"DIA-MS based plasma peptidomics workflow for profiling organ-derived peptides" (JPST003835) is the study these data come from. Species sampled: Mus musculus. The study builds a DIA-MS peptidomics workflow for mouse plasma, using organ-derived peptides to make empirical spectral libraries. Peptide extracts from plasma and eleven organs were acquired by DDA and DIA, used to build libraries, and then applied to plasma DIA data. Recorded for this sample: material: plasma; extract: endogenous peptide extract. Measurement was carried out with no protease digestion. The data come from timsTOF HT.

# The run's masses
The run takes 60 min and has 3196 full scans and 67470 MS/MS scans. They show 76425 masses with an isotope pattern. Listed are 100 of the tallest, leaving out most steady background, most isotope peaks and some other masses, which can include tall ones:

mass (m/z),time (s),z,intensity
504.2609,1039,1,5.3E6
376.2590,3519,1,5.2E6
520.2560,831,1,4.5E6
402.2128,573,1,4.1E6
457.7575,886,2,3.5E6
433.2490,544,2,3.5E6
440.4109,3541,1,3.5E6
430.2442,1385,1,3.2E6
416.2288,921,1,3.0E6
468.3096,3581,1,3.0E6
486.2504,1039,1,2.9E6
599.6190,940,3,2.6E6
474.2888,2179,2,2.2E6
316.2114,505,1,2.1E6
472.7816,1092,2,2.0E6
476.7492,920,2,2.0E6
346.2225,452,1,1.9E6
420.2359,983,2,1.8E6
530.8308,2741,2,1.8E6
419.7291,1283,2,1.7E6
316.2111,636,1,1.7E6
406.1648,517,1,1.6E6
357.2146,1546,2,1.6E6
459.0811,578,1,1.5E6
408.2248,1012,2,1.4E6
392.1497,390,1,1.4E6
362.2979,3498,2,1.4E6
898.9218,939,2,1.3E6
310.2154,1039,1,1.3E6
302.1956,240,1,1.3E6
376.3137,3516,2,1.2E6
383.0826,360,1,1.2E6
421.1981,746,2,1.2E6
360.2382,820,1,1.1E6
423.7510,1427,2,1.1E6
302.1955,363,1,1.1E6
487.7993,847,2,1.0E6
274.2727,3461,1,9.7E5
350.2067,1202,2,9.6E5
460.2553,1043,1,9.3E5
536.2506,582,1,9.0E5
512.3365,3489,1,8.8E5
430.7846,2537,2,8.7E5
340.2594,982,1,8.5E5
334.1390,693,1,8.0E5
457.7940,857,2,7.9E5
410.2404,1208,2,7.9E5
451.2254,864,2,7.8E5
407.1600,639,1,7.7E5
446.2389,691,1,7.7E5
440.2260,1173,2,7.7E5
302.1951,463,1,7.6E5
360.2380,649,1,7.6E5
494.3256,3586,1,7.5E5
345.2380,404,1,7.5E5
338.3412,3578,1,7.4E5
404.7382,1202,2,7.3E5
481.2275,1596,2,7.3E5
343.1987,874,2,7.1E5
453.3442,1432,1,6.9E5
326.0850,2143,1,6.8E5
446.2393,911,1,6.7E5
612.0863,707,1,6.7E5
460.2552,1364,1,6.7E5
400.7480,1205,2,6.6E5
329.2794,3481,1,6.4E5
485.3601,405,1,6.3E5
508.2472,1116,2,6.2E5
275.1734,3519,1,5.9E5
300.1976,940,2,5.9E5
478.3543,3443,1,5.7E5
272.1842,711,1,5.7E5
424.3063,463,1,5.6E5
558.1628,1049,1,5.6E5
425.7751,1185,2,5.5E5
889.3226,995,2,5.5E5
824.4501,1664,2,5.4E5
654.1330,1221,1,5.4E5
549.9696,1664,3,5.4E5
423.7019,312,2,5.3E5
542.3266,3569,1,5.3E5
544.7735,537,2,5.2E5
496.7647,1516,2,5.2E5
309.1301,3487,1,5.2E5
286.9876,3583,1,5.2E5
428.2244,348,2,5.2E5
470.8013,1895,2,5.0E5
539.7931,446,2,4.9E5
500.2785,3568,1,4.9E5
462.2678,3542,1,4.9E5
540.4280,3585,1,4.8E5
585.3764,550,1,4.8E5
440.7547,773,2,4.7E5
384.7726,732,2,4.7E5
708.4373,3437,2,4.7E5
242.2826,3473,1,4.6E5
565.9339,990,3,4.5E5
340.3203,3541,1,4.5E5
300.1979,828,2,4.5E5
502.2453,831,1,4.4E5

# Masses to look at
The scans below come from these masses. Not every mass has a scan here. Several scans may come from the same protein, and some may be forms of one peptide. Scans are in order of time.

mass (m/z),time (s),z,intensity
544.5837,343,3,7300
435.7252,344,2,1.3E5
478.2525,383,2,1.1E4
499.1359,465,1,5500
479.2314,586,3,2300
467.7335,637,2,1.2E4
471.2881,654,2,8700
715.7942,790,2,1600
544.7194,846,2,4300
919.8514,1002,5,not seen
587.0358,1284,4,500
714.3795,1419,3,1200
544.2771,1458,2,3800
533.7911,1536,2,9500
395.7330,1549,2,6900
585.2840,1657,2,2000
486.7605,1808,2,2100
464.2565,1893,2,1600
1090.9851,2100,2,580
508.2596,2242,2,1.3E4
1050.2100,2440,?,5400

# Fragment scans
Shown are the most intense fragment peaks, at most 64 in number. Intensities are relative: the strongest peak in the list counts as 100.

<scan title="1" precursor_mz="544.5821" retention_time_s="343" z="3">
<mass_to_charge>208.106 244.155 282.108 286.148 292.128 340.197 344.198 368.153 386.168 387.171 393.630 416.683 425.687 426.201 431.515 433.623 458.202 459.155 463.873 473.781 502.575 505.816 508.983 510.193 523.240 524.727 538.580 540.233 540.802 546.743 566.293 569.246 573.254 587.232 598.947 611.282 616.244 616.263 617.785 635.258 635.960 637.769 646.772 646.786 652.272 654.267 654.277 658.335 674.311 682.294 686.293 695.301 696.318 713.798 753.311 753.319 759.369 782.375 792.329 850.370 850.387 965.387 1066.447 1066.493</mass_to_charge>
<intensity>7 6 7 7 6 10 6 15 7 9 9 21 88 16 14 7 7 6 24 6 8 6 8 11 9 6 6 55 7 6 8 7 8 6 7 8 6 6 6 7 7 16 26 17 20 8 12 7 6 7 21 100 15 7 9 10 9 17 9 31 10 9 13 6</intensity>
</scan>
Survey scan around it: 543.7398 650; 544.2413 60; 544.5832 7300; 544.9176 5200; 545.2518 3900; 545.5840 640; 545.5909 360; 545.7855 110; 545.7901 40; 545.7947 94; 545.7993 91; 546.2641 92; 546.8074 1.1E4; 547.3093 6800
What each peak is: 340.20 is b3, 368.15 is y3-H2O, 386.17 is y3, 416.68 is y7-H2O++, 425.69 is y7++, 431.52 is y11+++, 524.73 is y9-H2O++, 538.58 is p-H2O+++, 540.23 is internal-PPETD, 546.74 is b10-NH3++, 566.29 is b5, 637.77 is y11-H2O++, 646.77 is y11++, 652.27 is y5, 674.31 is b12++, 686.29 is y12-H2O++, 695.30 is y12++, 753.32 is y6, 782.38 is b7, 850.37 is y7, 965.39 is y8, 1066.45 is y9
What it could be:
  KNPPETDPTEHTEH: 99%
Protein: Carboxylesterase 1C (Ces1c, P23953)

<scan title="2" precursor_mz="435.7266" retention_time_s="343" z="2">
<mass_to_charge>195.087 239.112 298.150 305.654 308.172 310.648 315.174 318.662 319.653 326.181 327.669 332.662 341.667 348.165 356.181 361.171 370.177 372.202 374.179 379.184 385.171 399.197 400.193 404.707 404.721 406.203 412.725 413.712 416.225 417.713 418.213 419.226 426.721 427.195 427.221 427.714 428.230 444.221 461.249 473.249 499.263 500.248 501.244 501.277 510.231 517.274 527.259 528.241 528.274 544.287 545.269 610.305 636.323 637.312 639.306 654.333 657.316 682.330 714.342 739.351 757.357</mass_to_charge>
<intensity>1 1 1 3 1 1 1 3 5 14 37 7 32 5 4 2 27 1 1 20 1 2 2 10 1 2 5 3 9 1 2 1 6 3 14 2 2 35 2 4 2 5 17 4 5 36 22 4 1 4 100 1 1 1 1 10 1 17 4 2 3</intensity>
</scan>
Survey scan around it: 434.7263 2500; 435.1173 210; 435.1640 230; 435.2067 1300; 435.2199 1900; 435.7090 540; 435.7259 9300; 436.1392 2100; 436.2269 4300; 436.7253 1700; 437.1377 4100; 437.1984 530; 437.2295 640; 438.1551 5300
What each peak is: 195.09 is internal-HG, 239.11 is internal-TH, 298.15 is b3-NH3, 308.17 is y3-H2O, 315.17 is b3, 326.18 is y3, 332.66 is b6-H2O++, 341.67 is b6++, 361.17 is b7-H2O++, 370.18 is b7++, 416.23 is a4, 426.72 is p-H2O++, 427.20 is b4-NH3, 427.22 is y4, 444.22 is b4, 517.27 is a5, 527.26 is b5-H2O, 528.24 is b5-NH3, 545.27 is b5, 639.31 is y6-H2O, 654.33 is a6, 657.32 is y6, 682.33 is b6, 714.34 is y7, 739.35 is b7
What it could be:
  RGTETHGL: 99%
Protein: Receptor-type tyrosine-protein phosphatase delta (Ptprd, Q64487)

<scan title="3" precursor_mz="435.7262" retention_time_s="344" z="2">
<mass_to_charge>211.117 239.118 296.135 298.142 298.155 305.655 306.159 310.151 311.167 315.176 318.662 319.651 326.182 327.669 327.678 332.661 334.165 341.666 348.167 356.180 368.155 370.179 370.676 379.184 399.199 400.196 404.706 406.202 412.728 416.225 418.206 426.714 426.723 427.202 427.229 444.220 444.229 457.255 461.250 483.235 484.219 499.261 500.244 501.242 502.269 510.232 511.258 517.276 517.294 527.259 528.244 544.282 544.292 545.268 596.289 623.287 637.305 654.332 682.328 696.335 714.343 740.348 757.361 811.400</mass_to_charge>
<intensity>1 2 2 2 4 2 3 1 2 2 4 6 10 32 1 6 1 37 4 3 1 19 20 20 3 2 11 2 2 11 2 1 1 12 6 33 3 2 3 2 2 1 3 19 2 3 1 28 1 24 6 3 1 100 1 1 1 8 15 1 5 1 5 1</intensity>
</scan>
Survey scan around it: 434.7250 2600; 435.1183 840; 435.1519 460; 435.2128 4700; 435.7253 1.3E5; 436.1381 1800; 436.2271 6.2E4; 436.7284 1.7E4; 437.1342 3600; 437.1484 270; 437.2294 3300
The same precursor as scan 2 and at about the same time. Shared peaks include scan 2's b4, b5, b6, b6++, b7++, y3, y4 and y7.
What each peak is: 296.14 is internal-THG, 298.16 is b3-NH3, 315.18 is b3, 326.18 is y3, 332.66 is b6-H2O++, 341.67 is b6++, 368.16 is internal-ETH, 370.18 is b7++, 416.23 is a4, 426.72 is p-H2O++, 427.23 is y4, 444.22 is b4, 517.28 is a5, 527.26 is b5-H2O, 528.24 is b5-NH3, 545.27 is b5, 654.33 is a6, 682.33 is b6, 696.34 is y7-H2O, 714.34 is y7
What it could be:
  RGTETHGL: 99%
Protein: Receptor-type tyrosine-protein phosphatase delta (Ptprd, Q64487)

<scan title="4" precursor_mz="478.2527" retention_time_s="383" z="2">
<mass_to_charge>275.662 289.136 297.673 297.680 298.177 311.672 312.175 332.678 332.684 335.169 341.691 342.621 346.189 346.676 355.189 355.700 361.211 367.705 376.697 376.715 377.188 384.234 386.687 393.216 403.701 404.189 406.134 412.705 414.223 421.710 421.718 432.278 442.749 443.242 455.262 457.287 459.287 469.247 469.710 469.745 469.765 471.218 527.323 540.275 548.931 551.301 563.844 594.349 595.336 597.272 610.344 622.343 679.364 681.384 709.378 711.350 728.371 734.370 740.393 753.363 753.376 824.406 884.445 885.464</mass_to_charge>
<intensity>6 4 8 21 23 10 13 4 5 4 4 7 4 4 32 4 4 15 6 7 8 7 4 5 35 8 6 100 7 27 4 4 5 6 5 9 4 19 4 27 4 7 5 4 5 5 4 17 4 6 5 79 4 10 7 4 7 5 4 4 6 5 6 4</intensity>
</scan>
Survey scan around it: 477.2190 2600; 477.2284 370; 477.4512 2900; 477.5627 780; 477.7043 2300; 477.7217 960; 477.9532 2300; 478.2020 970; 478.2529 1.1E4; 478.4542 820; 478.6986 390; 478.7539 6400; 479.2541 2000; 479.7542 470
What each peak is: 311.67 is b6++, 346.19 is b7-H2O++, 346.68 is b7-NH3++, 355.19 is b7++, 384.23 is b4, 403.70 is b8-H2O++, 404.19 is b8-NH3++, 412.71 is b8++, 414.22 is y7++, 469.25 is p-H2O++, 469.75 is p-NH3++, 471.22 is y4, 594.35 is a6, 622.34 is b6, 681.38 is a7, 709.38 is b7, 711.35 is y6-NH3, 728.37 is y6, 824.41 is b8, 884.45 is y8
What it could be:
  AGVRTHSDL: 99%
Protein: pre-rRNA 2'-O-ribose RNA methyltransferase FTSJ3 (Ftsj3, Q9DBE9)

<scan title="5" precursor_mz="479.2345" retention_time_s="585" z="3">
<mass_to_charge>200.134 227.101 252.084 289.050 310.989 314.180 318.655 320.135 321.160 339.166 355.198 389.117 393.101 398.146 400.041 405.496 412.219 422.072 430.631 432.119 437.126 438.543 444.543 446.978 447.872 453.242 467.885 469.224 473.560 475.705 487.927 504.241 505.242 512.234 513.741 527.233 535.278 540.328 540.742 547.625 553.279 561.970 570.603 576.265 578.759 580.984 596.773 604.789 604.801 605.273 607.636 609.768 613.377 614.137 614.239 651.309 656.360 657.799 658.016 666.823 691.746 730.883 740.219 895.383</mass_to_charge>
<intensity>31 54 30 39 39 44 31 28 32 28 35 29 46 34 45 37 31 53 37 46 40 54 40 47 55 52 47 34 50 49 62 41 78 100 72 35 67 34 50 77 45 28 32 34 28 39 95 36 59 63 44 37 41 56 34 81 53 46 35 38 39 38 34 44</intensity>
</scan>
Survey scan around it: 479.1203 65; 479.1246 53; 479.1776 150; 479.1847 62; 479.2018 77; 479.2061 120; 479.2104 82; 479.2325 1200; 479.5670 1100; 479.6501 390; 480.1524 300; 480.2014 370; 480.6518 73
What each peak is: 473.56 is p-NH3+++, 504.24 is y4, 512.23 is y8++, 576.27 is y9++, 604.79 is y10++, 651.31 is y5, 895.38 is y7
What it could be:
  NIGQKEDFEEAR: 90%
Protein: Argininosuccinate synthase (Ass1, P16460)

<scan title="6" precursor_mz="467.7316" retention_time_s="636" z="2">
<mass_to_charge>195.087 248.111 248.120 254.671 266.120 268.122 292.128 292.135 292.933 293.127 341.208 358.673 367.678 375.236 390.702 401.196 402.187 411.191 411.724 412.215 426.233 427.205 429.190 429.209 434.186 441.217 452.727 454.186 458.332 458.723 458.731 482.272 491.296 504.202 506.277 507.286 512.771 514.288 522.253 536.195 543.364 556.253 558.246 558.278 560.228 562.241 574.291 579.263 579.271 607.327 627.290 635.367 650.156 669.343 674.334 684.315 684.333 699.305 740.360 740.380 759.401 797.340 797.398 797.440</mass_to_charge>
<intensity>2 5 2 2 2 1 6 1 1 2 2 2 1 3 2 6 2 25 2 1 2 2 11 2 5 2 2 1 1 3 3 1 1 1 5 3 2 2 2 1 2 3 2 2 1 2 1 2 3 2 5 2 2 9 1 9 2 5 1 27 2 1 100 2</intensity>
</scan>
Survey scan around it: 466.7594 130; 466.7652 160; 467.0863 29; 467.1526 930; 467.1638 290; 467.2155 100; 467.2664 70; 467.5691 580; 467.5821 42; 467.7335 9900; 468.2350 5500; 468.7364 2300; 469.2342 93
What each peak is: 195.09 is b2, 248.11 is b3-H2O, 266.12 is b3, 292.13 is internal-GAY, 358.67 is b6++, 375.24 is y3, 401.20 is a4, 402.19 is b7++, 429.19 is b4, 458.72 is p-H2O++, 506.28 is y4, 522.25 is internal-AYMR, 560.23 is b5, 669.34 is y5, 699.31 is b6-NH3, 740.38 is y6, 797.40 is y7
What it could be:
  HGAYMRSL: 99%
Protein: Fructose-2,6-bisphosphatase TIGAR (Tigar, Q8BZA9)

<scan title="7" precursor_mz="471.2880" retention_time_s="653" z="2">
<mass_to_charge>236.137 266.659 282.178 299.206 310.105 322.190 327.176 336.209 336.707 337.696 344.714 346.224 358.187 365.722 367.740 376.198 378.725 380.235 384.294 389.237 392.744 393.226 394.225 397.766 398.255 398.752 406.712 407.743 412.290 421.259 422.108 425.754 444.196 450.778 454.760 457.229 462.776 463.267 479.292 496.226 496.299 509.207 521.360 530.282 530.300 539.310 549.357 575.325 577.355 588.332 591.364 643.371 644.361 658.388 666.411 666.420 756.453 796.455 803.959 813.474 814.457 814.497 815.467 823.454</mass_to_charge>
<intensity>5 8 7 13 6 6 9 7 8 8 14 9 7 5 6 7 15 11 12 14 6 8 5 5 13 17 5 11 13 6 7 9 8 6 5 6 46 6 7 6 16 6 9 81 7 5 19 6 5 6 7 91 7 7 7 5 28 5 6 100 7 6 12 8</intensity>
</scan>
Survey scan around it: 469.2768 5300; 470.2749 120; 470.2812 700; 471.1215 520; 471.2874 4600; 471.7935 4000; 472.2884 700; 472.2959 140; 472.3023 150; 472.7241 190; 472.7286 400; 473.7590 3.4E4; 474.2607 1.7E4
What each peak is: 282.18 is b3-NH3, 299.21 is b3, 322.19 is y5++, 344.71 is b6-NH3++, 376.20 is y3-NH3, 378.73 is y6++, 380.24 is b7-NH3++, 393.23 is y3, 412.29 is b4, 421.26 is internal-GLLH, 462.78 is p-NH3++, 521.36 is a5, 530.28 is y4, 549.36 is b5, 643.37 is y5, 756.45 is y6, 796.46 is y7-NH3, 813.47 is y7
What it could be:
  KGLLHRAF: 99%
Protein: Isopentenyl-diphosphate delta-isomerase 2 (Idi2, Q8BFZ6) (or a close relative)

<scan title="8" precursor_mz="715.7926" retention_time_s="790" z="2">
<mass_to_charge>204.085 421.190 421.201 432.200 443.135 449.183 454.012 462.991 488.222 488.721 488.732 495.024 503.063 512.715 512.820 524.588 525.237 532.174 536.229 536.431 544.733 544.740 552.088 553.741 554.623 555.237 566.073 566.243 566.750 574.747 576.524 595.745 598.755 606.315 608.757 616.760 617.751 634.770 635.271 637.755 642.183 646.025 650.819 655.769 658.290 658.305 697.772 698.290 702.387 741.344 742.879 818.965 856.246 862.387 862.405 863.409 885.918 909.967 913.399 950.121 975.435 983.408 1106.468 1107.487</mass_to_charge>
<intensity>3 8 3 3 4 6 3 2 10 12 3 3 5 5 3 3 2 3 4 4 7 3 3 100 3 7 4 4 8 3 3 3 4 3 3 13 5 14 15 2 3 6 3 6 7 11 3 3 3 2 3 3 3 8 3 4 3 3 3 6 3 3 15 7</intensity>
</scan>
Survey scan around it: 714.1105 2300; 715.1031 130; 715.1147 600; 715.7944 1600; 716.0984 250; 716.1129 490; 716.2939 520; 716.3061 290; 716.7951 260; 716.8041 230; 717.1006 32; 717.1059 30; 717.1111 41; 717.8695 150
What each peak is: none
What it could be: unknown

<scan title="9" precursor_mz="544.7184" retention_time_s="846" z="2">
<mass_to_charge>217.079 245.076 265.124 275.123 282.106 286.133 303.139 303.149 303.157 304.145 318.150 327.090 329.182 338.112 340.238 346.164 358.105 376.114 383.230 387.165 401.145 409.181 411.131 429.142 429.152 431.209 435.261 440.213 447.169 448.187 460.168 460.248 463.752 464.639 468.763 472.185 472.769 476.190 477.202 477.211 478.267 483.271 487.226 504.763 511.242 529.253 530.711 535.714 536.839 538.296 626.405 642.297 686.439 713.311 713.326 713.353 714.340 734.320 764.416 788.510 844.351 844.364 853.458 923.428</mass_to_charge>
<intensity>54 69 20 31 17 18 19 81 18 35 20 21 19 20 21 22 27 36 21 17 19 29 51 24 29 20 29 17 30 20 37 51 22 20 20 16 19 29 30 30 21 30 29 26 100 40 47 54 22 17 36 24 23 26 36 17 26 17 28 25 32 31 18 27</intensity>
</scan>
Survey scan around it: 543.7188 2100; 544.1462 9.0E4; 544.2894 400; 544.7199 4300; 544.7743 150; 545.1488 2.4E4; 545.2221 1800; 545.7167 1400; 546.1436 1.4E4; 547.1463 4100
What each peak is: 217.08 is a2, 245.08 is b2, 303.15 is y2, 346.16 is internal-AHH, 358.11 is b3-H2O, 376.11 is b3, 429.14 is b4-H2O, 440.21 is y3, 477.20 is internal-MAHH, 511.24 is y4, 535.71 is p-H2O++, 642.30 is y5, 713.33 is y6, 844.36 is y7
What it could be:
  EDMAMAHHF: 98%
Protein: Protein CBFA2T3 (Cbfa2t3, O54972)

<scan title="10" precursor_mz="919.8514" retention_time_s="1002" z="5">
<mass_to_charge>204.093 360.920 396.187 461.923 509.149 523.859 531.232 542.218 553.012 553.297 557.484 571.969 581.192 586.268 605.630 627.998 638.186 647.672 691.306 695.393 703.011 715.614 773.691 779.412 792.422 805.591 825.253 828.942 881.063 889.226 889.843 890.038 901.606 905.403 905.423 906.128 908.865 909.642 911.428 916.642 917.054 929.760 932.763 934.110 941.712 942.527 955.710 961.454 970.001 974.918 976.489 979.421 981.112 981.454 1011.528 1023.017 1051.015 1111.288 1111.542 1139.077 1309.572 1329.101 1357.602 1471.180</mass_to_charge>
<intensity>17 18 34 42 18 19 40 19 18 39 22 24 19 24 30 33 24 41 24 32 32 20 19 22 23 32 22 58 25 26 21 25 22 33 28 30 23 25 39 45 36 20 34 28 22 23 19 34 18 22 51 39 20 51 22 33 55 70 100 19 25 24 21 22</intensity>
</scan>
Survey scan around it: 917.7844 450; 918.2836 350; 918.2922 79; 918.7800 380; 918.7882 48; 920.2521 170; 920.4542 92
What each peak is: none
What it could be: no peptide assigned

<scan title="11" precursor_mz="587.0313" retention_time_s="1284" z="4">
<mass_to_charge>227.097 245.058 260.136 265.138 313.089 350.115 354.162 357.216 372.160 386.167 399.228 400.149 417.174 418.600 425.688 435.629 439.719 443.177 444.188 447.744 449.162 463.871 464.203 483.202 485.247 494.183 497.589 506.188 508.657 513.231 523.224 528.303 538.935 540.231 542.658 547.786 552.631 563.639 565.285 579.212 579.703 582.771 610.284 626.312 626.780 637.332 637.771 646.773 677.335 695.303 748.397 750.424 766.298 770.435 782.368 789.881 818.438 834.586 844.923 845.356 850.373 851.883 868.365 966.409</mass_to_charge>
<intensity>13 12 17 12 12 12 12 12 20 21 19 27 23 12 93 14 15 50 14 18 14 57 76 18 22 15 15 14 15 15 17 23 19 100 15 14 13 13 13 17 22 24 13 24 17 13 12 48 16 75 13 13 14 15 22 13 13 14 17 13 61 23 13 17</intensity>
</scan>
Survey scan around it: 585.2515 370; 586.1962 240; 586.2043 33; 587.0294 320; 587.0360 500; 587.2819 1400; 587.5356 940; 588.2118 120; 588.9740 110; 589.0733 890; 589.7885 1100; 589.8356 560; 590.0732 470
Against scan 1, the neutral mass is about 713.37 Da heavier. Shared peaks include scan 1's y3, y7, y7++, y11++ and y12++.
What each peak is: 260.14 is a2, 386.17 is y3, 417.17 is b3, 425.69 is y7++, 443.18 is internal-PETD, 463.87 is y12+++, 464.20 is y12+++ isotope, 483.20 is y8++, 523.22 is y4, 540.23 is internal-PPETD, 582.77 is p-NH3++++, 637.77 is y11-H2O++, 646.77 is y11++, 695.30 is y12++, 782.37 is p+++, 850.37 is y7, 851.88 is y15++
What it could be:
  WTELLAKNPPETDPTEHTEH: 90%
Protein: Carboxylesterase 1C (Ces1c, P23953)

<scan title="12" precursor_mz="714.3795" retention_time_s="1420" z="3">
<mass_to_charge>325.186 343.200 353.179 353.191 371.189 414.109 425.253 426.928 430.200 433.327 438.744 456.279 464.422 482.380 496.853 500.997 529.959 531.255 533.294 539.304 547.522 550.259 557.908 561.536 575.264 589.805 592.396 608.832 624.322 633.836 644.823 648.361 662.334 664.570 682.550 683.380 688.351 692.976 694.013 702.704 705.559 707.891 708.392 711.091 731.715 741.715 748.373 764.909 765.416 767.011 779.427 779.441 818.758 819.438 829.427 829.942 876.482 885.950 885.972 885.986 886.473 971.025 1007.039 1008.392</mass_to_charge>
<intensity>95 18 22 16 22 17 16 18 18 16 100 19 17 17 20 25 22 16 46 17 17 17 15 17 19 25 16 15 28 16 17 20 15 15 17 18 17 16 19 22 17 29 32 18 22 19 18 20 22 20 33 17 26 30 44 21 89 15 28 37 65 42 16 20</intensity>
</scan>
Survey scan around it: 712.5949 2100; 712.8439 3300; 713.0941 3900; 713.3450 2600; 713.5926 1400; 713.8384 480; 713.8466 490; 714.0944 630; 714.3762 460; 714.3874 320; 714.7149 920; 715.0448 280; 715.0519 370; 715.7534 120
What each peak is: 343.20 is a4, 353.18 is b4-H2O, 371.19 is b4, 438.74 is y8++, 624.32 is b12-H2O++, 707.89 is y13++, 708.39 is y13++ isotope, 764.91 is y14++, 765.42 is y14++ isotope, 779.43 is y7, 829.43 is y15++, 876.48 is y8, 885.97 is y16++, 971.03 is y18++
What it could be:
  EAGILENPKNQAPPGLYTKT: 90%
Protein: Argininosuccinate synthase (Ass1, P16460)

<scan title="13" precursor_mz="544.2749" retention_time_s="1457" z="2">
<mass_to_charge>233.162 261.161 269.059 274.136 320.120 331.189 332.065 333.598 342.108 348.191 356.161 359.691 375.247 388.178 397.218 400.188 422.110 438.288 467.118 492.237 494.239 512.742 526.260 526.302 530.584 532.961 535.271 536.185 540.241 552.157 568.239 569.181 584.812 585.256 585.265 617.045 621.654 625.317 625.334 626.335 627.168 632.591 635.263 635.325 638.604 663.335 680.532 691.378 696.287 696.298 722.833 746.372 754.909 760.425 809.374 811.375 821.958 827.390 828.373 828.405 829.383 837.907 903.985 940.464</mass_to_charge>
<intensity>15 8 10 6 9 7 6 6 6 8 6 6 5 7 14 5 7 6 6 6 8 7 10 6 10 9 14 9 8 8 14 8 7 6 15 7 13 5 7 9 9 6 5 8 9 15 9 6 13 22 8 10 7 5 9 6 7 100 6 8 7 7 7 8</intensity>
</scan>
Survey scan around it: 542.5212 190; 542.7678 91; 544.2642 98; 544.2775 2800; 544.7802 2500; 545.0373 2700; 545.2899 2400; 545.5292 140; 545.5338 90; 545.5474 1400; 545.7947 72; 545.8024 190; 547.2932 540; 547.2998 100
What each peak is: 233.16 is a2, 261.16 is b2, 348.19 is b3, 397.22 is y3, 526.26 is y4, 535.27 is p-H2O++, 625.33 is y5, 809.37 is y7-H2O, 827.39 is y7, 828.37 is b7, 940.46 is y8
What it could be:
  FISDVEHQL: 99%
Protein: Tripartite motif-containing protein 12A (Trim12a, Q99PQ1)

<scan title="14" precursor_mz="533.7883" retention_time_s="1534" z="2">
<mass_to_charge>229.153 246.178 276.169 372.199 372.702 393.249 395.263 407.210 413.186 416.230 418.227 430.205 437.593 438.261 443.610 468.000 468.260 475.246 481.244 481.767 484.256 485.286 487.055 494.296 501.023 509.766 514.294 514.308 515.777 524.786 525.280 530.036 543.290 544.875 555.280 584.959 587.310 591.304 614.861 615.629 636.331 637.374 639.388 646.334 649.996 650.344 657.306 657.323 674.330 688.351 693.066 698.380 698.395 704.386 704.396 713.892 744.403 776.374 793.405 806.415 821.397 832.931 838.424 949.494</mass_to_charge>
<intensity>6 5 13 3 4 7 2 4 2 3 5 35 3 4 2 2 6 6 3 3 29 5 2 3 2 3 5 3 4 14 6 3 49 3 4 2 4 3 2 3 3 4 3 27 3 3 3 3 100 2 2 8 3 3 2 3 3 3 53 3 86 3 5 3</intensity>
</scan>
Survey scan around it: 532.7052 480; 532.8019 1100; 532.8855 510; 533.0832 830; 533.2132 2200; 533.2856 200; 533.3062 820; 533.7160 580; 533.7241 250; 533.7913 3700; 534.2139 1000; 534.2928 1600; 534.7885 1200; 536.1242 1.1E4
What each peak is: 229.15 is y2-NH3, 246.18 is y2, 276.17 is internal-FK, 393.25 is y3, 407.21 is internal-MFK, 418.23 is y7-H2O++, 430.21 is b4, 475.25 is b8++, 524.79 is p-H2O++, 525.28 is p-NH3++, 543.29 is b5, 637.37 is y5, 646.33 is a6, 657.31 is b6-NH3, 674.33 is b6, 793.41 is a7, 821.40 is b7, 949.49 is b8
What it could be:
  RGTDLMFKV: 99%
Protein: Nucleus accumbens-associated protein 2 (Nacc2, Q9DCM7)

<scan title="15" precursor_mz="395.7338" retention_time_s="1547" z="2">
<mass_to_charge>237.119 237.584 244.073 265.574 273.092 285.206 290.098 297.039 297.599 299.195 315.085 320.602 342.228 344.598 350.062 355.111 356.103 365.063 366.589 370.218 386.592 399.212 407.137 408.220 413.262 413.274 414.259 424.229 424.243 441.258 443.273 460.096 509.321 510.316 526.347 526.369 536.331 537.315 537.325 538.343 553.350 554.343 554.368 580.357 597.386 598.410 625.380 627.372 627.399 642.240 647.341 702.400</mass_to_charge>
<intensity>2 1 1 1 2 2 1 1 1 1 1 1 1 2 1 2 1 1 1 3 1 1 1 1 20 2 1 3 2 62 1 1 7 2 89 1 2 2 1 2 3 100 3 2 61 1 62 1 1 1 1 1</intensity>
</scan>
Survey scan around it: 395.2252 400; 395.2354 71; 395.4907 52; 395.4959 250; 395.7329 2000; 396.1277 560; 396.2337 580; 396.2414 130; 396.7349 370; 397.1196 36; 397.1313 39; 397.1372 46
What each peak is: 342.23 is a4, 370.22 is b4, 413.26 is a5, 424.23 is b5-NH3, 441.26 is b5, 526.35 is a6, 536.33 is b6-H2O, 537.32 is b6-NH3, 554.34 is b6, 597.39 is a7, 625.38 is b7, 702.40 is y7-NH3
What it could be:
  AARAAIAF: 45%
  RGVGALAF: 25%
  VRGQLAF: 5%
  other: 25%

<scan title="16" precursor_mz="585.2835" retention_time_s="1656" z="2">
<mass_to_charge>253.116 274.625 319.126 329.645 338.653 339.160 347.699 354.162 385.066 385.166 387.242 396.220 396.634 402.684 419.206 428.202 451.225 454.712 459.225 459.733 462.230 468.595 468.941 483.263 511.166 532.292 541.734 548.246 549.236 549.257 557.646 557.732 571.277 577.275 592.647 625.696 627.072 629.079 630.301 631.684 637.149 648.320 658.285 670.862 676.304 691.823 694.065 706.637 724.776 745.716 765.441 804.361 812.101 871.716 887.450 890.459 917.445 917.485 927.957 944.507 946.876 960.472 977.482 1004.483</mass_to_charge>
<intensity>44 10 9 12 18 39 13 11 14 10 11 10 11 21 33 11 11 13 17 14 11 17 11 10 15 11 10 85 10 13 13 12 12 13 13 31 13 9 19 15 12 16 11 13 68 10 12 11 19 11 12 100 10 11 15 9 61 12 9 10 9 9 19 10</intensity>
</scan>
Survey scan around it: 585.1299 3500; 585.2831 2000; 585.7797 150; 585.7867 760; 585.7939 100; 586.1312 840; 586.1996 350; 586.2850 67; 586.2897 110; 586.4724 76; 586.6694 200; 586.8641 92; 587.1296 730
What each peak is: 253.12 is y2, 274.63 is b4++, 329.65 is b5-H2O++, 338.65 is b5++, 402.68 is b6++, 419.21 is b3, 459.23 is b7++, 548.25 is b4, 658.29 is b5-H2O, 676.30 is b5, 804.36 is b6, 917.45 is b7, 1004.48 is b8
What it could be:
  RDFEQQLSF: 85%
  other: 15%
Protein: VPS35 endosomal protein-sorting factor-like (Vps35l, Q8BWQ6)

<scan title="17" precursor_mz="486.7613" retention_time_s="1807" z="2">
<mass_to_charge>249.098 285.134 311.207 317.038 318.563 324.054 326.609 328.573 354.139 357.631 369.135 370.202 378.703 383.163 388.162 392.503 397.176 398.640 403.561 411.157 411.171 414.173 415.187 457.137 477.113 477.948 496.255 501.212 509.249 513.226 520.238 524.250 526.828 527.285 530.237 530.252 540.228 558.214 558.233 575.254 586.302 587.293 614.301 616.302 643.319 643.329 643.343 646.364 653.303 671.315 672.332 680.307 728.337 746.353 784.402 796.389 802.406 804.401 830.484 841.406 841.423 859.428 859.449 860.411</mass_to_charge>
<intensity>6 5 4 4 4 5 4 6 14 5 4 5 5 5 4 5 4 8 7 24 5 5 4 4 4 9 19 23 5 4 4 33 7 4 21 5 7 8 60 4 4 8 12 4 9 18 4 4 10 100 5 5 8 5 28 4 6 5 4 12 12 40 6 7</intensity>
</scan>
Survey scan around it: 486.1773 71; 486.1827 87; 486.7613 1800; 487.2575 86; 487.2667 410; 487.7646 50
What each peak is: 354.14 is internal-SEH, 496.26 is a5, 501.21 is internal-SEHF, 524.25 is b5, 643.32 is a6, 653.30 is b6-H2O, 671.32 is b6, 784.40 is b7, 802.41 is y7, 841.42 is b8, 859.43 is y8
What it could be:
  IGSEHFIGL: 99%
Protein: Sodium/myo-inositol cotransporter (Slc5a3, Q9JKZ2)

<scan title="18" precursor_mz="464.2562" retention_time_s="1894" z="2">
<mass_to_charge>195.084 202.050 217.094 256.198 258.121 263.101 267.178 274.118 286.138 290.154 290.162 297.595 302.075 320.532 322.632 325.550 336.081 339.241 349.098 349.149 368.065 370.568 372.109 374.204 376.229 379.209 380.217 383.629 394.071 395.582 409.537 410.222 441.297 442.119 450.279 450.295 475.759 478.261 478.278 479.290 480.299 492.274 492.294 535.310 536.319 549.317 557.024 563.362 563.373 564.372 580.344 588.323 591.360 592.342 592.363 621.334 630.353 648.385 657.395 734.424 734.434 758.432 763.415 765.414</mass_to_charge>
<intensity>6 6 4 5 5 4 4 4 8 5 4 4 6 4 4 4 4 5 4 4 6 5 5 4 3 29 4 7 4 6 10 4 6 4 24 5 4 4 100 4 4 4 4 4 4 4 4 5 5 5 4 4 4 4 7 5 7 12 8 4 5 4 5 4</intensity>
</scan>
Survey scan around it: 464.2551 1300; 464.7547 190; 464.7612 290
What each peak is: 195.08 is b2, 263.10 is y2-NH3, 290.16 is b3-H2O, 379.21 is b4, 450.28 is a5, 478.28 is b5, 591.36 is b6, 648.39 is b7
What it could be:
  HGIAVIGNF: 95%
Protein: Kelch-like protein 9 (Klhl9, Q6ZPT1) (or a close relative)

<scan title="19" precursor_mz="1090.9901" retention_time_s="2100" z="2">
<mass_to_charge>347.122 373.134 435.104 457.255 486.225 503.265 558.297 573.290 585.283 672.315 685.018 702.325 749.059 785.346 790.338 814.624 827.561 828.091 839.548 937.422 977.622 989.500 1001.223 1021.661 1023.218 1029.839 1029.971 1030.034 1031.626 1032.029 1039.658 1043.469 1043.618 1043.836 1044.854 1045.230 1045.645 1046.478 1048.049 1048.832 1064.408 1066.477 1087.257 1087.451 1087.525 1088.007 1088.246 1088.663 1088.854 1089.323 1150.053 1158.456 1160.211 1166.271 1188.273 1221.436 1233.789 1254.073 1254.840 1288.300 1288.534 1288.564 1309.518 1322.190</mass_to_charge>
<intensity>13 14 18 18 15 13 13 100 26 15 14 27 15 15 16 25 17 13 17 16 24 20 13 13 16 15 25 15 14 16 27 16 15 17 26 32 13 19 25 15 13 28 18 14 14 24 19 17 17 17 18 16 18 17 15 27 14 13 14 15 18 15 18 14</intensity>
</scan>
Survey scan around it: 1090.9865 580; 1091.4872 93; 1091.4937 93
What each peak is: 373.13 is b3, 486.23 is b4, 573.29 is y6, 585.28 is b5, 672.32 is b6, 702.33 is y7, 785.35 is b7-H2O
What it could be:
  NEELVSMNVQGDYEPIDATG: 90%
Protein: Argininosuccinate synthase (Ass1, P16460)

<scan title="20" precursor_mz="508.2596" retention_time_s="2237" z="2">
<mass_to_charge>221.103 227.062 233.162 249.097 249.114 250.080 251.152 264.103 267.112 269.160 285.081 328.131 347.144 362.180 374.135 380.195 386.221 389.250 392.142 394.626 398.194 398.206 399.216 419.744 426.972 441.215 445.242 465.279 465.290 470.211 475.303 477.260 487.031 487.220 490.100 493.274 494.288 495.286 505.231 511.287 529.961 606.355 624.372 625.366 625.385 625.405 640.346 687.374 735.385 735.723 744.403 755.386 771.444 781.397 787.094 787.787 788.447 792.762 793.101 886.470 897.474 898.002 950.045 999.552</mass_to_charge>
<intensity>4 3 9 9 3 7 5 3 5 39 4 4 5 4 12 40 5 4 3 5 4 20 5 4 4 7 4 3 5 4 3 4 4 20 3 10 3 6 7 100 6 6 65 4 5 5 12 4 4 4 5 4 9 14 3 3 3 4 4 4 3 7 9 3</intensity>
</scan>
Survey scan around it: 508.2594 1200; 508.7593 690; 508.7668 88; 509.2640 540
What each peak is: 251.15 is y2-H2O, 269.16 is y2, 374.14 is b3-H2O, 380.20 is y3-H2O, 386.22 is y6++, 392.14 is b3, 398.21 is y3, 487.22 is b4-H2O, 493.27 is y4-H2O, 505.23 is b4, 511.29 is y4, 606.36 is y5-H2O, 624.37 is y5, 771.44 is y6, 886.47 is y7
What it could be:
  EDFLLEHI: 99%
Protein: Nischarin (Nisch, Q80TM9)

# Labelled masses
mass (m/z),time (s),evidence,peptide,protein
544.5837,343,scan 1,KNPPETDPTEHTEH,Ces1c
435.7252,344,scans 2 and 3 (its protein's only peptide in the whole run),RGTETHGL,Ptprd (rests on one peptide)
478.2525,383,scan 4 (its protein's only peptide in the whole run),AGVRTHSDL,Ftsj3 (rests on one peptide)
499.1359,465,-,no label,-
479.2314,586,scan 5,NIGQKEDFEEAR,Ass1
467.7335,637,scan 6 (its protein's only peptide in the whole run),HGAYMRSL,Tigar (rests on one peptide)
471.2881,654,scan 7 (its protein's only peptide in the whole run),KGLLHRAF,Idi2 (or a close relative) (rests on one peptide)
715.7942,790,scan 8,no label,-
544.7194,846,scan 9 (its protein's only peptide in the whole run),EDMAMAHHF,Cbfa2t3 (rests on one peptide)
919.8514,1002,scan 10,no label,-
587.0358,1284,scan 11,WTELLAKNPPETDPTEHTEH,Ces1c
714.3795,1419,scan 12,EAGILENPKNQAPPGLYTKT,Ass1
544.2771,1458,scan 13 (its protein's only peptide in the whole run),FISDVEHQL,Trim12a (rests on one peptide)
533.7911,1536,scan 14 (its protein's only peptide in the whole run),RGTDLMFKV,Nacc2 (rests on one peptide)
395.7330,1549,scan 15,AARAAIAF (only a guess),-
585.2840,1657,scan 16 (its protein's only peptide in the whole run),RDFEQQLSF,Vps35l (rests on one peptide)
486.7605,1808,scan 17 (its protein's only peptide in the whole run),IGSEHFIGL,Slc5a3 (rests on one peptide)
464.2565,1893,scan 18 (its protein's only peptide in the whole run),HGIAVIGNF,Klhl9 (or a close relative) (rests on one peptide)
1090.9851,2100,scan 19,NEELVSMNVQGDYEPIDATG,Ass1
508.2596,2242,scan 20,EDFLLEHI,Nisch
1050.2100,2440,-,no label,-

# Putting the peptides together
- Scans 1 and 11: 2 peptides of Carboxylesterase 1C (Ces1c, P23953). These scans cover residues 534-553 of its 554 residues.
- Scans 5, 12 and 19: 3 peptides of Argininosuccinate synthase (Ass1, P16460). These scans cover residues 37-48, 191-210 and 371-390 of its 412 residues.